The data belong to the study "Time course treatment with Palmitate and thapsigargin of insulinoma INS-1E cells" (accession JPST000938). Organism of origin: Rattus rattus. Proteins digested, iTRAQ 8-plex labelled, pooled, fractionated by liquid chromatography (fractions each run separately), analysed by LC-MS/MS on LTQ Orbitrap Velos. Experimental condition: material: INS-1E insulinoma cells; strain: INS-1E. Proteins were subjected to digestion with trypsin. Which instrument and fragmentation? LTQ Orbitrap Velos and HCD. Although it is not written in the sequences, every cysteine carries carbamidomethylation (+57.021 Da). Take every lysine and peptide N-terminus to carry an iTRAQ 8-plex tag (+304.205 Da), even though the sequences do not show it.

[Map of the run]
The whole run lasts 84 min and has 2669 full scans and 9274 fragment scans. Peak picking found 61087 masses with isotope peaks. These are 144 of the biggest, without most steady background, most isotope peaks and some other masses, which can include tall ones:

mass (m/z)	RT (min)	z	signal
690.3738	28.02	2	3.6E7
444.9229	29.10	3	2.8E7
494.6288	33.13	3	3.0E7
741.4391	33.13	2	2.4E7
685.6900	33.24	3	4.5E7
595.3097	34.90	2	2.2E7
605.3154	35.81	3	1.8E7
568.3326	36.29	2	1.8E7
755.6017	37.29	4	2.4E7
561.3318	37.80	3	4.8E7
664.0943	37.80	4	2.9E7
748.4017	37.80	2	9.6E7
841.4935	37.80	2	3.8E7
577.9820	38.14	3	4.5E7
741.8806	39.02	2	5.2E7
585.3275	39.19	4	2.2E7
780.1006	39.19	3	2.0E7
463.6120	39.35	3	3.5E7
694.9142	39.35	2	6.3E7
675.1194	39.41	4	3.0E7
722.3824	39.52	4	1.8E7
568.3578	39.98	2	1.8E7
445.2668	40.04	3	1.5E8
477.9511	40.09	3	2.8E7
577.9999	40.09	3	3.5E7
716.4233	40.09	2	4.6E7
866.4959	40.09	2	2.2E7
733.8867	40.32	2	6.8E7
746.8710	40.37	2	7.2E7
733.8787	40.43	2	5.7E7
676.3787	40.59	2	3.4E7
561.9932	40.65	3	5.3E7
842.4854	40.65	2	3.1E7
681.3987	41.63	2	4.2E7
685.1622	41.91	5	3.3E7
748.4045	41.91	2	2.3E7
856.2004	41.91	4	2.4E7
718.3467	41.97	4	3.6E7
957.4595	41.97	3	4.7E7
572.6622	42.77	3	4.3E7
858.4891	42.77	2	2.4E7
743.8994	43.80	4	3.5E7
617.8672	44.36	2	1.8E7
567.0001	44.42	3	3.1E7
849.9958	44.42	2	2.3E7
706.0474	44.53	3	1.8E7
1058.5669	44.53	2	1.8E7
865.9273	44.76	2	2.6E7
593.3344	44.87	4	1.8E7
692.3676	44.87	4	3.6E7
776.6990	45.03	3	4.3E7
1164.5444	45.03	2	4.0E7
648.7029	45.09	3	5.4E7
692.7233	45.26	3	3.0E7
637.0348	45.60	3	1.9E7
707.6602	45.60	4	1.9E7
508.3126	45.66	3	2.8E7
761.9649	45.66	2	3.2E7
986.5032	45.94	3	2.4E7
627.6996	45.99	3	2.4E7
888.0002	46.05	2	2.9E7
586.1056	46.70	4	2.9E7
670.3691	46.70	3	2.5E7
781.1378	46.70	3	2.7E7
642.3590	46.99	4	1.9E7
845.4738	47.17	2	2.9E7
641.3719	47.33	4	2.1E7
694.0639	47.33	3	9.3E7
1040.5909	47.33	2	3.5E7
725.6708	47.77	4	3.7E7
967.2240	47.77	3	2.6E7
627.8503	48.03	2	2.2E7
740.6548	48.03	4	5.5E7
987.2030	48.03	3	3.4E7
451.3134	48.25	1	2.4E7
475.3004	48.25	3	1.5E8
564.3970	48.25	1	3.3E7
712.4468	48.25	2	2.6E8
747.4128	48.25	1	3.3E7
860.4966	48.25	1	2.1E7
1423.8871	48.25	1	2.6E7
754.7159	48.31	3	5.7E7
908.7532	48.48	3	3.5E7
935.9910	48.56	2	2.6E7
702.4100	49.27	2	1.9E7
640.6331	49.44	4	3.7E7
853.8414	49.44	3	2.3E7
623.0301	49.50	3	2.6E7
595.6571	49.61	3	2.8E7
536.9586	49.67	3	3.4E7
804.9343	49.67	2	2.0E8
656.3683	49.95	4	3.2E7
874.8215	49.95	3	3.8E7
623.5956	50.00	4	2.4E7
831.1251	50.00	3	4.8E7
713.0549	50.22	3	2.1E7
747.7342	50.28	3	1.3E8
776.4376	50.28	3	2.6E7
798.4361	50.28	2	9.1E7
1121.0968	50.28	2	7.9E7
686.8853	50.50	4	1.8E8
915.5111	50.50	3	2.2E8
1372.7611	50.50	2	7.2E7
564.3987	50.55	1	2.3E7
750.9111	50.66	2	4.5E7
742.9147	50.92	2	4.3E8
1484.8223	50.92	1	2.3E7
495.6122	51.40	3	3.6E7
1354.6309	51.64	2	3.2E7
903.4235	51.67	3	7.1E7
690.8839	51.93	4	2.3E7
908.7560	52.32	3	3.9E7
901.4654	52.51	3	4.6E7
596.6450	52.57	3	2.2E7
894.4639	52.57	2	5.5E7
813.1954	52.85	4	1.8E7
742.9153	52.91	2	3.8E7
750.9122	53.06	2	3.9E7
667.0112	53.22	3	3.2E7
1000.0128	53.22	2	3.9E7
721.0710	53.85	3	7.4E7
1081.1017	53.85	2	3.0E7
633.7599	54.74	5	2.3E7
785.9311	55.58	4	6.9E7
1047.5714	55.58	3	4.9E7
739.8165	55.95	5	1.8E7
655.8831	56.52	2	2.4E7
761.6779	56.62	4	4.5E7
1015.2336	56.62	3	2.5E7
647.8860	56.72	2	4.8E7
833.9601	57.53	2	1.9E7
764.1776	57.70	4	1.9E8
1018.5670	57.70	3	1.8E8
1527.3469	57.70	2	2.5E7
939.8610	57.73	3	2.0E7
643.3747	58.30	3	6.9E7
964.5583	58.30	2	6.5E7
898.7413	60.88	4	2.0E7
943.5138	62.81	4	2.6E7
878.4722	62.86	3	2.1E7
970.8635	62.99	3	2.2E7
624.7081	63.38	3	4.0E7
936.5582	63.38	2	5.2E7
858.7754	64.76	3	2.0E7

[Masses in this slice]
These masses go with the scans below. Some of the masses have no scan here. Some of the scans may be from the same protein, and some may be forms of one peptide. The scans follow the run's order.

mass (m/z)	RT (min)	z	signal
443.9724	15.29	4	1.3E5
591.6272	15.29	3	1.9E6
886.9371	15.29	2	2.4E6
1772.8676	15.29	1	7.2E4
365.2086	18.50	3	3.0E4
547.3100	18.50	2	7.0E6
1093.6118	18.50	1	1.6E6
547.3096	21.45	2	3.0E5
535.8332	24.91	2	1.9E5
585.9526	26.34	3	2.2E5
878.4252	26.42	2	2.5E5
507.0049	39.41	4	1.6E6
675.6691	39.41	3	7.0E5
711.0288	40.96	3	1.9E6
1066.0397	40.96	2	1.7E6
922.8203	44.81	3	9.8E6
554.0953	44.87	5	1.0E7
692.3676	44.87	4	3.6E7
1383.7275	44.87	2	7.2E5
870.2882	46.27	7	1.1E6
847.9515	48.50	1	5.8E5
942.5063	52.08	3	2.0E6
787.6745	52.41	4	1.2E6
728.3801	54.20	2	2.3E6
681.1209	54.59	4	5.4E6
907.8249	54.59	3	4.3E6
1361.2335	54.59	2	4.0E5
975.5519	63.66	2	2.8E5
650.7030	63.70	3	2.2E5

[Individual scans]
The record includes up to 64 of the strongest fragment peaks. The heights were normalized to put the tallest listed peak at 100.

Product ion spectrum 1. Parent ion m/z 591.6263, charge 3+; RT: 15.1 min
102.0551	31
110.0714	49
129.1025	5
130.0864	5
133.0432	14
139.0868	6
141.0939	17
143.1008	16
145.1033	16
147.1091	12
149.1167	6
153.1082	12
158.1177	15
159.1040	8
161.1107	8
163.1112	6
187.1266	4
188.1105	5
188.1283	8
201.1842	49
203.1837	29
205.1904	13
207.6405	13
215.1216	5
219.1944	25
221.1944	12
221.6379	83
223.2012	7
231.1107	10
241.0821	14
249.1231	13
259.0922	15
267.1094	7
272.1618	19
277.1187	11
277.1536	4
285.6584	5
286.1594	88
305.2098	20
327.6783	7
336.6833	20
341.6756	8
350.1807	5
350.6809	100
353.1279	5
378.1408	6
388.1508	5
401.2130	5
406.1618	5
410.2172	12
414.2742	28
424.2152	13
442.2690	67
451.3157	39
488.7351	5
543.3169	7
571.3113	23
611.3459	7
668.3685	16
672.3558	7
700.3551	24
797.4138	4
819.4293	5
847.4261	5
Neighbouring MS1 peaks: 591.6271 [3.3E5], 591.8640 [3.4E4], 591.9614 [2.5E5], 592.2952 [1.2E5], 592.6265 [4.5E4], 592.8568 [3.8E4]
Proposed peptides:
1. HEEFEEGCK (very high, 99%)
From: Glyoxalase domain-containing protein 4 (Glod4, Q5I0D1, Rattus norvegicus)
What each peak is:
E immonium	102.0551
H immonium	110.0714
C(cam) immonium	133.0432
b_1++	221.6379
internal EE-H2O	241.0821
internal EF-CO	249.1231
internal EE	259.0922
internal EF	277.1187
b_2-H2O++	277.1536
b_2++	286.1594
intact tag	305.2098
b_3-H2O++	341.6756
b_3++	350.6809
internal EEF-H2O	388.1508
internal EEF	406.1618
a_1	414.2742
b_4++	424.2152
b_1	442.2690
y_1	451.3157
b_5++	488.7351
a_2	543.3169
b_2	571.3113
y_2	611.3459
y_3	668.3685
a_3	672.3558
b_3	700.3551
y_4	797.4138
a_4	819.4293
b_4	847.4261

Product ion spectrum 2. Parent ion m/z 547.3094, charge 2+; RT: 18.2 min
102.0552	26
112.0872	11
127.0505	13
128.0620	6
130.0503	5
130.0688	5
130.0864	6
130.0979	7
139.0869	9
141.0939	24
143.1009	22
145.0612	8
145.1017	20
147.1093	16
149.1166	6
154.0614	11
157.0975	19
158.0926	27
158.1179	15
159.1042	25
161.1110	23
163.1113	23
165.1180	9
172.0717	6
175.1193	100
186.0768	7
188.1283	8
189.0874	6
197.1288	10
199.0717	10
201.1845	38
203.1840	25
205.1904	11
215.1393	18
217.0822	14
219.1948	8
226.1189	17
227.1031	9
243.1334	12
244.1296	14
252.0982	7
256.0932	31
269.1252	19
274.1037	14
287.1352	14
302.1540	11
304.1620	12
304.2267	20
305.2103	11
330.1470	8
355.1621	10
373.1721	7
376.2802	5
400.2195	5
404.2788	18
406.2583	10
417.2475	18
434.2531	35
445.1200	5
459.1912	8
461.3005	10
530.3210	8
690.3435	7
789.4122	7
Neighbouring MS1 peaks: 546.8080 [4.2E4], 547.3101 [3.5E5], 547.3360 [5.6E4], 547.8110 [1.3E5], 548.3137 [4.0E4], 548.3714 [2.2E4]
Proposed peptides:
1. VGSEIER (high, 90%)
From: Heterogeneous nuclear ribonucleoprotein M (Hnrnpm, Q62826, Rattus norvegicus)
What each peak is:
E immonium	102.0552
R-NH3 immonium	112.0872
y_1-NH3	158.0926
y_1	175.1193
internal GSE-H2O	256.0932
internal GSE	274.1037
y_2-NH3	287.1352
y_2	304.1620
intact tag	305.2103
y_3-NH3	400.2195
b_1	404.2788
y_3	417.2475
b_2	461.3005
b_3-H2O	530.3210
y_6	690.3435

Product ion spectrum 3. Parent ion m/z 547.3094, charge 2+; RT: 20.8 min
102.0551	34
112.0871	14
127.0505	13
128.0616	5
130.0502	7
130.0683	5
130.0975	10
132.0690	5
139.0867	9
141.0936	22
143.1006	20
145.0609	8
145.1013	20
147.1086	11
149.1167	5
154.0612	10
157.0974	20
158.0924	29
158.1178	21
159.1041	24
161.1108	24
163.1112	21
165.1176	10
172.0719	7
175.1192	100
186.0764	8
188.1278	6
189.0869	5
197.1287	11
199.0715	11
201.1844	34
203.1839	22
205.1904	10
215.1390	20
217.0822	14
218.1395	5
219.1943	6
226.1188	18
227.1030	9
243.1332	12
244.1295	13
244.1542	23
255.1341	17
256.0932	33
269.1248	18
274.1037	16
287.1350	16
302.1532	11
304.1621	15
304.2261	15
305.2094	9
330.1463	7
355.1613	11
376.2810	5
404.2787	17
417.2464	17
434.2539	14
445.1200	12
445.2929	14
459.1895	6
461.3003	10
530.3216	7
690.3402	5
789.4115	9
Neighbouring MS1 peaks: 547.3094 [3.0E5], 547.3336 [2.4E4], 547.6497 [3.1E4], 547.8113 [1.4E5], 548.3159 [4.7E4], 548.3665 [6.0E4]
The same precursor as scan 2, but 3 min later. Recurring here: scan 2's b_1, b_2, y_1, y_2, y_3 and y_6.
Proposed peptides:
1. VGSEIER (high, 90%)
From: Heterogeneous nuclear ribonucleoprotein M (Hnrnpm, Q62826, Rattus norvegicus)
What each peak is:
E immonium	102.0551
R-NH3 immonium	112.0871
y_1-NH3	158.0924
y_1	175.1192
internal GSE-H2O	256.0932
internal GSE	274.1037
y_2-NH3	287.1350
y_2	304.1621
intact tag	305.2094
a_1	376.2810
b_1	404.2787
y_3	417.2464
b_2	461.3003
b_3-H2O	530.3216
y_6	690.3402

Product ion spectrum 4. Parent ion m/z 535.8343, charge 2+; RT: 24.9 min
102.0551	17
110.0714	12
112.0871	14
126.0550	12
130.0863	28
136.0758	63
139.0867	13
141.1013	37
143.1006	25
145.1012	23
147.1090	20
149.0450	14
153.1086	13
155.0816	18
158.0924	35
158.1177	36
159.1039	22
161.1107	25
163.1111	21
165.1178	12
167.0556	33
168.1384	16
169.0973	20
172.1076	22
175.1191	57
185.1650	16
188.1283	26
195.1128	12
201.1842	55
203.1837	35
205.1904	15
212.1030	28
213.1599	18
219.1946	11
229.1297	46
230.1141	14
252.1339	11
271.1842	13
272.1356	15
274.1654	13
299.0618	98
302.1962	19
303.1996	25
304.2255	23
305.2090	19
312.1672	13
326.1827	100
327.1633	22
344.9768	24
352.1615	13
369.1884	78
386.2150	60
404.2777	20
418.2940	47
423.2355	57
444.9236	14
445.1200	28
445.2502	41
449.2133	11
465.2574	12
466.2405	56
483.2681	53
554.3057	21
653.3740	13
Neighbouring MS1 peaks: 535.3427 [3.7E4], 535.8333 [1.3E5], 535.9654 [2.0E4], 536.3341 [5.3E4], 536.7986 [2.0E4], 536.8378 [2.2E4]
Proposed peptides:
1. IVAPPGGR (high, 95%)
From: Dihydropyrimidinase-related protein 2 (Dpysl2, P47942, Rattus norvegicus) (or a close relative)
What each peak is:
R-NH3 immonium	112.0871
y_1-NH3	158.0924
y_1	175.1191
internal PGG	212.1030
internal PPG	252.1339
y_3-NH3	272.1356
intact tag	305.2090
y_4-NH3	369.1884
y_4	386.2150
b_1	418.2940
y_5-NH3	466.2405
y_5	483.2681
y_6	554.3057
y_7	653.3740

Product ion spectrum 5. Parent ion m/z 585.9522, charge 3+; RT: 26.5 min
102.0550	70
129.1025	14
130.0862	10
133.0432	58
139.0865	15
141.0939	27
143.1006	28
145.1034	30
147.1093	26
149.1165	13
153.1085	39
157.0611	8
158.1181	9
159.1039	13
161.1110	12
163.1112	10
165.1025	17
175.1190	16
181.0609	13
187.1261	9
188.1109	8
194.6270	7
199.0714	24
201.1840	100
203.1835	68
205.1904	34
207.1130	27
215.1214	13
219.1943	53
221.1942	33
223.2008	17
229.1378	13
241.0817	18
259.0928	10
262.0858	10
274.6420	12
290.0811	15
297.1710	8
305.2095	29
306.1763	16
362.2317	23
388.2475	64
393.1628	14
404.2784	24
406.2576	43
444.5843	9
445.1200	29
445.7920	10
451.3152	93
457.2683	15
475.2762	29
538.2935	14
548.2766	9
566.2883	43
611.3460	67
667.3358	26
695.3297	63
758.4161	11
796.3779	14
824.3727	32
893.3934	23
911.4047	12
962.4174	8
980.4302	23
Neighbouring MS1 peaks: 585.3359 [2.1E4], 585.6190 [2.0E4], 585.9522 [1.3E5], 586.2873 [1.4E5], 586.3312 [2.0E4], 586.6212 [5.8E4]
Proposed peptides:
1. TCEESSFCK (very high, 99%)
From: Glucosidase II alpha subunit (Ganab, D3ZAN3, Rattus norvegicus)
What each peak is:
E immonium	102.0550
C(cam) immonium	133.0432
intact tag	305.2095
y_2++	306.1763
b_1	406.2576
y_1	451.3152
a_2	538.2935
b_2-H2O	548.2766
b_2	566.2883
y_2	611.3460
a_3	667.3358
b_3	695.3297
y_3	758.4161
a_4	796.3779
b_4	824.3727
b_5-H2O	893.3934
b_5	911.4047
b_6-H2O	980.4302

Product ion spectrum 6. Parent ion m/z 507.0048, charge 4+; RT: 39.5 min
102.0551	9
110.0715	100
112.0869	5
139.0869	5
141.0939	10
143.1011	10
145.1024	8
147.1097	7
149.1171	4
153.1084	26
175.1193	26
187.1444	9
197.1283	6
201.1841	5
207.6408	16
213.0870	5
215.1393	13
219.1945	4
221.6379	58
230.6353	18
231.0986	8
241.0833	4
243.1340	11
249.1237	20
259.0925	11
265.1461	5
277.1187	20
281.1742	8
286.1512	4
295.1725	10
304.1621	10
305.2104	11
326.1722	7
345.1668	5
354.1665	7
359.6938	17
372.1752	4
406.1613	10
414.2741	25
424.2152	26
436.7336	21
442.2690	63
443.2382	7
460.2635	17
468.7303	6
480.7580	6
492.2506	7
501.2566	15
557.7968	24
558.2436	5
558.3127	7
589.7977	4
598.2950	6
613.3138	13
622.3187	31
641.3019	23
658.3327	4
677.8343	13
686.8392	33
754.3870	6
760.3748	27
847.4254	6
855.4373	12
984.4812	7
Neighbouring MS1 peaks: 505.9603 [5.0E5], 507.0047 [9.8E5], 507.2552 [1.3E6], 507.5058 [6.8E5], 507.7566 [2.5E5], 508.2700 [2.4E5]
Proposed peptides:
1. HFEELETIM[Oxidation]DRER (very high, 99%)
From: SWI/SNF related, matrix associated, actin dependent regulator of chromatin, subfamily c, member 2 (Smarcc2, D4A510, Rattus norvegicus)
What each peak is:
E immonium	102.0551
H immonium	110.0715
R-NH3 immonium	112.0869
y_1	175.1193
internal TI-CO	187.1444
internal TI-H2O	197.1283
internal ET-H2O	213.0870
internal TI	215.1393
b_1++	221.6379
y_3++	230.6353
internal ET	231.0986
internal EE-H2O	241.0833
internal EL	243.1340
internal FE-CO	249.1237
internal EE	259.0925
internal FE	277.1187
y_2-H2O	286.1512
b_2++	295.1725
y_2	304.1621
intact tag	305.2104
internal EEL-H2O	354.1665
b_3++	359.6938
internal EEL	372.1752
internal FEE	406.1613
a_1	414.2741
b_4++	424.2152
y_7-CH4SO++	436.7336
b_1	442.2690
y_3-NH3	443.2382
y_3	460.2635
y_7++	468.7303
b_5++	480.7580
y_9-CH4SO++	557.7968
y_9++	589.7977
y_5-CH4SO	658.3327
b_4	847.4254

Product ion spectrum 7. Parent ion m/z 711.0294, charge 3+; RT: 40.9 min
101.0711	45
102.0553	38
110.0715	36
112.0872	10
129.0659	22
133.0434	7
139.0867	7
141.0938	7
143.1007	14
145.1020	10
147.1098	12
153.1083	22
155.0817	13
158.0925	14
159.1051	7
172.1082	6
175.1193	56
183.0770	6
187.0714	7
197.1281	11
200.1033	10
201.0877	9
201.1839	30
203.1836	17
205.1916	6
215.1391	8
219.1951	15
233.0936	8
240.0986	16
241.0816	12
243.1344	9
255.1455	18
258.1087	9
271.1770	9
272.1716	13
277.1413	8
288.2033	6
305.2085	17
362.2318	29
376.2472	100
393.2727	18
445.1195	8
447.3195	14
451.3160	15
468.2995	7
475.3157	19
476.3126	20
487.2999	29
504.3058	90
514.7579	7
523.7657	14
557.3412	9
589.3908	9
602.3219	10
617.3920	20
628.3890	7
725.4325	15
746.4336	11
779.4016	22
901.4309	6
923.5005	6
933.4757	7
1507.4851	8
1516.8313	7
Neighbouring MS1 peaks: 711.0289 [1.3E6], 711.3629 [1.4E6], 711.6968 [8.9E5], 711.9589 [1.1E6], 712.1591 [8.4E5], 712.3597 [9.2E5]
Proposed peptides:
1. GLCSGPGAGEESPAATLPR (very high, 99%)
From: Membrane-associated progesterone receptor component 2 (Pgrmc2, Q5XIU9, Rattus norvegicus)
What each peak is:
E immonium	102.0553
R-NH3 immonium	112.0872
C(cam) immonium	133.0434
y_1-NH3	158.0925
y_1	175.1193
internal AGE-H2O	240.0986
y_2-NH3	255.1455
internal AGE	258.1087
y_2	272.1716
intact tag	305.2085
b_1	362.2318
a_2	447.3195
y_4-H2O	468.2995
b_2	475.3157
y_5	557.3412
y_7	725.4325
b_5	779.4016
y_9-H2O	923.5005
b_7	933.4757

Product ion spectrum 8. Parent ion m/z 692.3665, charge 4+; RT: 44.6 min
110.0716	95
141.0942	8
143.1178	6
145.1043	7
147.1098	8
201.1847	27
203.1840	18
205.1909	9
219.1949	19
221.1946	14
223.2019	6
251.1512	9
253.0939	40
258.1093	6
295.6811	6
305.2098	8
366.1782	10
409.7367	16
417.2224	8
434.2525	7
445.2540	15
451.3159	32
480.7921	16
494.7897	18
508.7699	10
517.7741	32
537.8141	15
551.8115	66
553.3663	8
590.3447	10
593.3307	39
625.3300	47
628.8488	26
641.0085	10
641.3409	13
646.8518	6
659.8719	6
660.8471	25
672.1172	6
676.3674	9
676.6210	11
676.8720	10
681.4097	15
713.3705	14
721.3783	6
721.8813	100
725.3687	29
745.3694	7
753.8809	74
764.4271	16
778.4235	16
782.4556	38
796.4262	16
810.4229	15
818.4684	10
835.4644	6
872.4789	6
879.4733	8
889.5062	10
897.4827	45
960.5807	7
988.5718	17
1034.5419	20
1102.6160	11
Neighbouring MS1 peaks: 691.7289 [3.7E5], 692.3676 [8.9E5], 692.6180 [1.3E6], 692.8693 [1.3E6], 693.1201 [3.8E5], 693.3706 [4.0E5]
Proposed peptides:
1. ERVEAVNM[Oxidation]AEGIIHDTETK (very high, 99%)
From: Stress-70 protein, mitochondrial (Hspa9, P48721, Rattus norvegicus)
What each peak is:
H immonium	110.0716
internal IH	251.1512
internal HD	253.0939
internal AEG	258.1093
b_2++	295.6811
intact tag	305.2098
internal IHD	366.1782
b_4++	409.7367
b_1	434.2525
b_5++	445.2540
y_1	451.3159
b_6++	494.7897
y_6-H2O++	508.7699
y_6++	517.7741
b_7++	551.8115
b_8++	625.3300
b_9++	660.8471
precursor-CH4SO++++	676.3674
precursor-CH4SO++++ isotope	676.6210
precursor-CH4SO++++ 2nd isotope	676.8720
y_3	681.4097
b_10++	725.3687
b_11-NH3++	745.3694
b_11++	753.8809
y_4	782.4556
b_12++	810.4229
b_4	818.4684
b_5-NH3	872.4789
y_5-H2O	879.4733
b_5	889.5062
y_5	897.4827
a_6	960.5807
b_6	988.5718
y_6	1034.5419
b_7	1102.6160

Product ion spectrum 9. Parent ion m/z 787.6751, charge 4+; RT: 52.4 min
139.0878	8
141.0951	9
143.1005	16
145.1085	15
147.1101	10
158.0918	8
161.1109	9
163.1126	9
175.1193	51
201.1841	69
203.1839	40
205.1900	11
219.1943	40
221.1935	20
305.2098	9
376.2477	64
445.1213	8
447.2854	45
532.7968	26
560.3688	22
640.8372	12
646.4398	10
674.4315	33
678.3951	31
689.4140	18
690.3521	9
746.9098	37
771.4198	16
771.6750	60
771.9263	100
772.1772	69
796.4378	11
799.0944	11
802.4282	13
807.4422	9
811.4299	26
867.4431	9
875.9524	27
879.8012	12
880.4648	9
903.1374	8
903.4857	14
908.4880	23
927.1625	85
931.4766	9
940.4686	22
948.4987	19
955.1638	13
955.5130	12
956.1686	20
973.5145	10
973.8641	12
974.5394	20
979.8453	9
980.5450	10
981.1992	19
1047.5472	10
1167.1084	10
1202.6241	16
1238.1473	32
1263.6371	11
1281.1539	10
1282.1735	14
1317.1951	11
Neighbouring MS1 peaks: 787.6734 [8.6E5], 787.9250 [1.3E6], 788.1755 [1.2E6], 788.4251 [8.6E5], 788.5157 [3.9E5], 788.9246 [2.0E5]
Proposed peptides:
1. AALEM[Oxidation]KEEELVSERTEAFTIAR (very high, 99%)
From: ATP-binding cassette sub-family D member 1 (Abcd1, D3ZHR2, Rattus norvegicus)
What each peak is:
y_1-NH3	158.0918
y_1	175.1193
intact tag	305.2098
b_1	376.2477
b_2	447.2854
y_9++	532.7968
b_3	560.3688
y_11++	640.8372
y_6	678.3951
b_4	689.4140
y_13++	746.9098
y_17+++	771.4198
precursor-CH4SO++++	771.6750
precursor-CH4SO++++ isotope	771.9263
precursor-CH4SO++++ 2nd isotope	772.1772
y_14-H2O++	802.4282
y_7	807.4422
y_14++	811.4299
y_15-NH3++	867.4431
y_15++	875.9524
y_8	908.4880
y_16-H2O++	931.4766
y_16++	940.4686
y_9-NH3	1047.5472
y_11-NH3	1263.6371

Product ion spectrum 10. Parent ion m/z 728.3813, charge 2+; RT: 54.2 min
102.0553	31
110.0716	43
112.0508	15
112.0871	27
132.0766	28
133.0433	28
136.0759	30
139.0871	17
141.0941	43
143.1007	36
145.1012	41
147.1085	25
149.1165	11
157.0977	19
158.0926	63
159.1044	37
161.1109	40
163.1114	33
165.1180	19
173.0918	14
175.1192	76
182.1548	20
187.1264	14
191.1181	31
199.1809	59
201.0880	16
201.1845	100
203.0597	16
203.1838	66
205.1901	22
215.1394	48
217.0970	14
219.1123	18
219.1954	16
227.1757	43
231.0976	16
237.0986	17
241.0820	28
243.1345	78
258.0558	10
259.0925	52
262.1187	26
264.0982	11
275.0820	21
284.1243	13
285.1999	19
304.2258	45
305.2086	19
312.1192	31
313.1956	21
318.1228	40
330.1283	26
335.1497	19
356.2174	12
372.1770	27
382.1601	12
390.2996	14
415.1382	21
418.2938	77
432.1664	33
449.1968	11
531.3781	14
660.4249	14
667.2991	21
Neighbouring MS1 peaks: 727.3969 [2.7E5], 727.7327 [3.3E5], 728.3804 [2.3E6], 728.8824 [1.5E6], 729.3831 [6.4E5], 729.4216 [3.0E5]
Proposed peptides:
1. LLEEAFNCR (very high, 99%)
From: Thimet oligopeptidase (Thop1, P24155, Rattus norvegicus)
What each peak is:
E immonium	102.0553
R-NH3 immonium	112.0871
C(cam) immonium	133.0433
y_1-NH3	158.0926
y_1	175.1192
intact tag	305.2086
internal EEA-H2O	312.1192
y_2-NH3	318.1228
internal EEA	330.1283
y_2	335.1497
internal LEE	372.1770
a_1	390.2996
b_1	418.2938
y_3-NH3	432.1664
y_3	449.1968
b_2	531.3781
b_3	660.4249
y_5	667.2991

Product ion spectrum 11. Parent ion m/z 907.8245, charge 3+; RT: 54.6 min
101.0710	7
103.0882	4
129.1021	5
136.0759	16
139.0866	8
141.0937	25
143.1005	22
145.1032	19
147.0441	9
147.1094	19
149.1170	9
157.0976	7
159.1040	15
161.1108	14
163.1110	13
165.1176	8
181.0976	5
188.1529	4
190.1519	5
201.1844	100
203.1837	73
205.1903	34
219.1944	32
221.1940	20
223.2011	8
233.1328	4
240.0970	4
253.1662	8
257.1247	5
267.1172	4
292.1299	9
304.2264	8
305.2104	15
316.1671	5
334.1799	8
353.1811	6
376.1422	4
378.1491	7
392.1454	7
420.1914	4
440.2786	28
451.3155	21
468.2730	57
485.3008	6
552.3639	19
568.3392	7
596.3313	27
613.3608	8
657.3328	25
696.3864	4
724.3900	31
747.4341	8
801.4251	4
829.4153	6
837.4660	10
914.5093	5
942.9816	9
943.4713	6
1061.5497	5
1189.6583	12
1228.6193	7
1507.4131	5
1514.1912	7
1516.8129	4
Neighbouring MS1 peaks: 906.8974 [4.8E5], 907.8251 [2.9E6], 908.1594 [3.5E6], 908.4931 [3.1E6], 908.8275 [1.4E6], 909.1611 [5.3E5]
Proposed peptides:
1. YQQLFEDIRGQSDTAITK (high, 90%)
From: DNA replication licensing factor MCM4 (Mcm4, A6JSR9, Rattus norvegicus)
What each peak is:
Q immonium	101.0710
Y immonium	136.0759
intact tag	305.2104
internal FED	392.1454
a_1	440.2786
y_1	451.3155
b_1	468.2730
y_2	552.3639
a_2	568.3392
b_2	596.3313
a_3	696.3864
b_3	724.3900
y_11++	747.4341
b_4	837.4660
b_13++	942.9816
b_13++ isotope	943.4713
b_7	1228.6193

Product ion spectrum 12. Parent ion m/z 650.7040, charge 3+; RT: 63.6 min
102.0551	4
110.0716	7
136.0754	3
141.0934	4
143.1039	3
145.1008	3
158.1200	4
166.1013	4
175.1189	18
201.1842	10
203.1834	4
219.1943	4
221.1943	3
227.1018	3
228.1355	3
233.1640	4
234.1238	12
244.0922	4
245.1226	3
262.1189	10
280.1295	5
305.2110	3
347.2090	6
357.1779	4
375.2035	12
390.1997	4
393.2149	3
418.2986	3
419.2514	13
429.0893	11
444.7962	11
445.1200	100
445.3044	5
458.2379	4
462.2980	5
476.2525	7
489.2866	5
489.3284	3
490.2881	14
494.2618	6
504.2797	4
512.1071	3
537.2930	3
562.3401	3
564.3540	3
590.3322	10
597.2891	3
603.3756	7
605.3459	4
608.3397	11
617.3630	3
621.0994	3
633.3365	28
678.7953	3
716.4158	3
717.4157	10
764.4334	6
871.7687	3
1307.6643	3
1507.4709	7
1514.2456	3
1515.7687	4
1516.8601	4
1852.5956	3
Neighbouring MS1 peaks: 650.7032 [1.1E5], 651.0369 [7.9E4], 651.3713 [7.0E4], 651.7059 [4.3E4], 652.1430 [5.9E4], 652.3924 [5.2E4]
Proposed peptides:
1. NAININELFIEISR (very high, 99%)
From: RAB22A, member RAS oncogene family (Predicted), isoform CRA_b (Rab22a, A0A9K3Y893, Rattus norvegicus)
What each peak is:
E immonium	102.0551
y_1	175.1189
y_2-NH3	245.1226
intact tag	305.2110
internal INE	357.1779
internal ELF	390.1997
b_1	419.2514
a_2	462.2980
b_2	490.2881
y_4	504.2797
b_3	603.3756
y_10-H2O++	608.3397
y_5	617.3630
b_4	717.4157
y_6	764.4334

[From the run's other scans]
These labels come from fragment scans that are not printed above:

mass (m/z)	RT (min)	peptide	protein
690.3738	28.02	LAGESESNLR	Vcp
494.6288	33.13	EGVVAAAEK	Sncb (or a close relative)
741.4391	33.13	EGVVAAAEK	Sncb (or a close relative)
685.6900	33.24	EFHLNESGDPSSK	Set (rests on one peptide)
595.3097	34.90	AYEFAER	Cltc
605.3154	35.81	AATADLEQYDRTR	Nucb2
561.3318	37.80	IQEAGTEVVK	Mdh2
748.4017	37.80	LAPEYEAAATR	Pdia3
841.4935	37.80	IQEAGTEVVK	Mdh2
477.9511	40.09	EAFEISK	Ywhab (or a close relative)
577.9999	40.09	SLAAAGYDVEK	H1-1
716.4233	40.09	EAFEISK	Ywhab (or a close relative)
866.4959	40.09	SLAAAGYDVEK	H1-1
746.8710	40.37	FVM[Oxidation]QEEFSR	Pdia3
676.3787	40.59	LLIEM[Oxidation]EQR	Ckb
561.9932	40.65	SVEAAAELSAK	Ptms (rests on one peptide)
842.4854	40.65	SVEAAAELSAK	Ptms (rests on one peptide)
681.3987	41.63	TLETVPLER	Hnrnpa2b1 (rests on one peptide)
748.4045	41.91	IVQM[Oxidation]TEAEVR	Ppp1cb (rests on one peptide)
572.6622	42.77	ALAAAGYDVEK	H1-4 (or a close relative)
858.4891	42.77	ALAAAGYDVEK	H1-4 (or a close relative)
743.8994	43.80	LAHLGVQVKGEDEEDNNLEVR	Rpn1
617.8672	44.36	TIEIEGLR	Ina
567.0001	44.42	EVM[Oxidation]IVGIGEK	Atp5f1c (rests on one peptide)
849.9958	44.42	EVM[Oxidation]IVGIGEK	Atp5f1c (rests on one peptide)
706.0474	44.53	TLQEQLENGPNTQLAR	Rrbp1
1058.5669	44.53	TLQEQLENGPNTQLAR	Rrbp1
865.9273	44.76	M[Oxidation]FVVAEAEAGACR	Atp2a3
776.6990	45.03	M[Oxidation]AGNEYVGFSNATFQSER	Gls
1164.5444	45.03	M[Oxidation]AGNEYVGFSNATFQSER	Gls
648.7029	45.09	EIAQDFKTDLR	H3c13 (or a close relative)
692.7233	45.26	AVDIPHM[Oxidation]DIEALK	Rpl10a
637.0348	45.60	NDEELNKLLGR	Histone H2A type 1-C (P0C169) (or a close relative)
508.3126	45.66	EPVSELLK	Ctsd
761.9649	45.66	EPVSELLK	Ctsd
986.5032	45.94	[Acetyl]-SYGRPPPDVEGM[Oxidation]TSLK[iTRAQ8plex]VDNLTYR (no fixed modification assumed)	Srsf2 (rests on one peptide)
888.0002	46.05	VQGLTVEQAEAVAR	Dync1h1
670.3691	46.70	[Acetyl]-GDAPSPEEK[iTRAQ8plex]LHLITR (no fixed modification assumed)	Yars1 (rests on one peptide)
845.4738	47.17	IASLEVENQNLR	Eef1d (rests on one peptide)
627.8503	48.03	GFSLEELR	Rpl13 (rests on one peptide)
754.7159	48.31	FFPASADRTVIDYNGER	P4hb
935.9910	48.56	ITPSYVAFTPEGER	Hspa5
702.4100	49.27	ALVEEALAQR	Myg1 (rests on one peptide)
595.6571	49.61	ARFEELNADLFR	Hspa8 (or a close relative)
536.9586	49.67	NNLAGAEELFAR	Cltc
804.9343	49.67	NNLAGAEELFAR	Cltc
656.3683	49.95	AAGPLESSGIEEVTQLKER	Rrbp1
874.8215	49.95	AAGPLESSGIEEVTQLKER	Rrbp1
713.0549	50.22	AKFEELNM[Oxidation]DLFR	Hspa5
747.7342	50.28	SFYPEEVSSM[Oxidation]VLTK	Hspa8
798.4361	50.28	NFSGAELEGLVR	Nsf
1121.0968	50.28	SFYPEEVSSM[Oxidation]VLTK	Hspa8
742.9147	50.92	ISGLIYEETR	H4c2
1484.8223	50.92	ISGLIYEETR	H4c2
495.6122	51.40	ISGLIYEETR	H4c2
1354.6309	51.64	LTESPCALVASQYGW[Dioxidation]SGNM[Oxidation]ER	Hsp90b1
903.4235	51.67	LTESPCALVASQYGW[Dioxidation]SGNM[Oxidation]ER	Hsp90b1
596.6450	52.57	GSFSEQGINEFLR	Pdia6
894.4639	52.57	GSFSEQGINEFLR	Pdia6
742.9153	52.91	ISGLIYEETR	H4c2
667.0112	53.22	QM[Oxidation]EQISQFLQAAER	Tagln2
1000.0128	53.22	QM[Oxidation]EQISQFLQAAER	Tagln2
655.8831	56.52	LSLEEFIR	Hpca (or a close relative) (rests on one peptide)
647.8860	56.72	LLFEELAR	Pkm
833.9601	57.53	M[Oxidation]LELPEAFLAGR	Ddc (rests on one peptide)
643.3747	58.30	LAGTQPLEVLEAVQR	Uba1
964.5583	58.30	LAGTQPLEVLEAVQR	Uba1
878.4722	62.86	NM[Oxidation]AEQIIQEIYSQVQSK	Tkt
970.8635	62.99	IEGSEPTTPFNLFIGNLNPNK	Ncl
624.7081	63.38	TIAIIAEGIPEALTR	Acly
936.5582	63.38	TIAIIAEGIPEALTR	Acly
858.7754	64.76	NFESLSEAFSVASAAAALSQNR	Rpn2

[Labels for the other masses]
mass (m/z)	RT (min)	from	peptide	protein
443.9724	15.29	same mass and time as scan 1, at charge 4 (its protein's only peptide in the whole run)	HEEFEEGCK	Glod4 (rests on one peptide)
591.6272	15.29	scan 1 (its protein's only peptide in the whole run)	HEEFEEGCK	Glod4 (rests on one peptide)
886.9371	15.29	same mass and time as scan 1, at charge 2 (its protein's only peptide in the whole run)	HEEFEEGCK	Glod4 (rests on one peptide)
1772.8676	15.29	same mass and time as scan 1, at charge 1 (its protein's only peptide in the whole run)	HEEFEEGCK	Glod4 (rests on one peptide)
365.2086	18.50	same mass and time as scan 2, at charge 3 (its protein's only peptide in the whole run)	VGSEIER	Hnrnpm (rests on one peptide)
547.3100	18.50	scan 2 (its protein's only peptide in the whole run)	VGSEIER	Hnrnpm (rests on one peptide)
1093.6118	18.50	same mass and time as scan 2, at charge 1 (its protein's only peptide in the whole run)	VGSEIER	Hnrnpm (rests on one peptide)
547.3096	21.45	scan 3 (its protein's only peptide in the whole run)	VGSEIER	Hnrnpm (rests on one peptide)
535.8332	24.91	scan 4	IVAPPGGR	Dpysl2 (or a close relative)
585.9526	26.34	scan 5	TCEESSFCK	Ganab
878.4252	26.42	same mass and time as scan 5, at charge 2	TCEESSFCK	Ganab
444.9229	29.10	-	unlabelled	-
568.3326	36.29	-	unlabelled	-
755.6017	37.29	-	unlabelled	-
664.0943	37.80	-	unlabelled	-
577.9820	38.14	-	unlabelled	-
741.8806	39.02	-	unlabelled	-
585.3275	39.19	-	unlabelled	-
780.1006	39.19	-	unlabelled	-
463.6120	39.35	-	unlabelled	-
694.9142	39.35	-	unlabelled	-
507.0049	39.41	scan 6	HFEELETIM[Oxidation]DRER	Smarcc2
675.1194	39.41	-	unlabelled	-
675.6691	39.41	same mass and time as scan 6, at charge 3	HFEELETIM[Oxidation]DRER	Smarcc2
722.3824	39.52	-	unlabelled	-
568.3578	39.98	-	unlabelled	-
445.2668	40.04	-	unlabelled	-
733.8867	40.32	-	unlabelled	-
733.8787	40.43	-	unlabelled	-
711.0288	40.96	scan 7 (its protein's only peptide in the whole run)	GLCSGPGAGEESPAATLPR	Pgrmc2 (rests on one peptide)
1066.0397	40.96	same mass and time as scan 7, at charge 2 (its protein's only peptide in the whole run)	GLCSGPGAGEESPAATLPR	Pgrmc2 (rests on one peptide)
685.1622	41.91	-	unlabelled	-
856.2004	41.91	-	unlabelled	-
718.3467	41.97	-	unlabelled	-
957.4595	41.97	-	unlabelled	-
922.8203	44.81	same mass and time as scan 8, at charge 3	ERVEAVNM[Oxidation]AEGIIHDTETK	Hspa9
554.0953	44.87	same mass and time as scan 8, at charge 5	ERVEAVNM[Oxidation]AEGIIHDTETK	Hspa9
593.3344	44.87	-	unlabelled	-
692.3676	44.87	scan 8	ERVEAVNM[Oxidation]AEGIIHDTETK	Hspa9
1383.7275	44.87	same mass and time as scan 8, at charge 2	ERVEAVNM[Oxidation]AEGIIHDTETK	Hspa9
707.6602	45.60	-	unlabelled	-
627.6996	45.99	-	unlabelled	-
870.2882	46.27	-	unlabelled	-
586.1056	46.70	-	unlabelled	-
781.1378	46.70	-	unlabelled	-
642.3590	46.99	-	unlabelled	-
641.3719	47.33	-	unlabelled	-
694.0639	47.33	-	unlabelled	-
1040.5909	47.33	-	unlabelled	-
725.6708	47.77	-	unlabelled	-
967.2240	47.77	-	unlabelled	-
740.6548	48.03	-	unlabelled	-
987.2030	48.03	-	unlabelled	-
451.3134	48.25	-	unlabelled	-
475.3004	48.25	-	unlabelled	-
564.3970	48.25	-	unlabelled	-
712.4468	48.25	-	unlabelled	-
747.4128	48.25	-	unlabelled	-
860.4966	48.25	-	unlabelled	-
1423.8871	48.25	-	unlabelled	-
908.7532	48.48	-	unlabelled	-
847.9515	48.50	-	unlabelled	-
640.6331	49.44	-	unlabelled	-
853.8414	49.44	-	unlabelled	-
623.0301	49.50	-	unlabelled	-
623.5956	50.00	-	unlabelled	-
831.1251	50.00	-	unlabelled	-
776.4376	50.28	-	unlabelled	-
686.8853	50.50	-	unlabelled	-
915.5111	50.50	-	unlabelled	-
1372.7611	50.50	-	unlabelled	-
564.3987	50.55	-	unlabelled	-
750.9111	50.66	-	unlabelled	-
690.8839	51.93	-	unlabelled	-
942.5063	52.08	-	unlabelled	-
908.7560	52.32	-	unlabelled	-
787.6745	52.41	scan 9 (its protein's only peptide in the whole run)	AALEM[Oxidation]KEEELVSERTEAFTIAR	Abcd1 (rests on one peptide)
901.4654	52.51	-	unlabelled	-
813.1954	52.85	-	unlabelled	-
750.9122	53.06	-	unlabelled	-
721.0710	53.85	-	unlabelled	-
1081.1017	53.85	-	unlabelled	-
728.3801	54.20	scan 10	LLEEAFNCR	Thop1
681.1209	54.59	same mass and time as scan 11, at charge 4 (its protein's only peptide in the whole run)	YQQLFEDIRGQSDTAITK	Mcm4 (rests on one peptide)
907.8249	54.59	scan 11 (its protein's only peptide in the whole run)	YQQLFEDIRGQSDTAITK	Mcm4 (rests on one peptide)
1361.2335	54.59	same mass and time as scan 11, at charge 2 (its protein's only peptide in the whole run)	YQQLFEDIRGQSDTAITK	Mcm4 (rests on one peptide)
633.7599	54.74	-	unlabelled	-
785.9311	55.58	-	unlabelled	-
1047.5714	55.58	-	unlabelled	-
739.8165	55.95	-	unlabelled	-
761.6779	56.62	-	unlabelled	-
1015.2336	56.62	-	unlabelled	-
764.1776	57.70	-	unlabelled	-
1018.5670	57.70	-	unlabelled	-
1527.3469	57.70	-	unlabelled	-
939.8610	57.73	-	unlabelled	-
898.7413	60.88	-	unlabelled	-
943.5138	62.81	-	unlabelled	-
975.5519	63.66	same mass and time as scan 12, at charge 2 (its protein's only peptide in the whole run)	NAININELFIEISR	Rab22a (rests on one peptide)
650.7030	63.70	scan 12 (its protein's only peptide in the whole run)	NAININELFIEISR	Rab22a (rests on one peptide)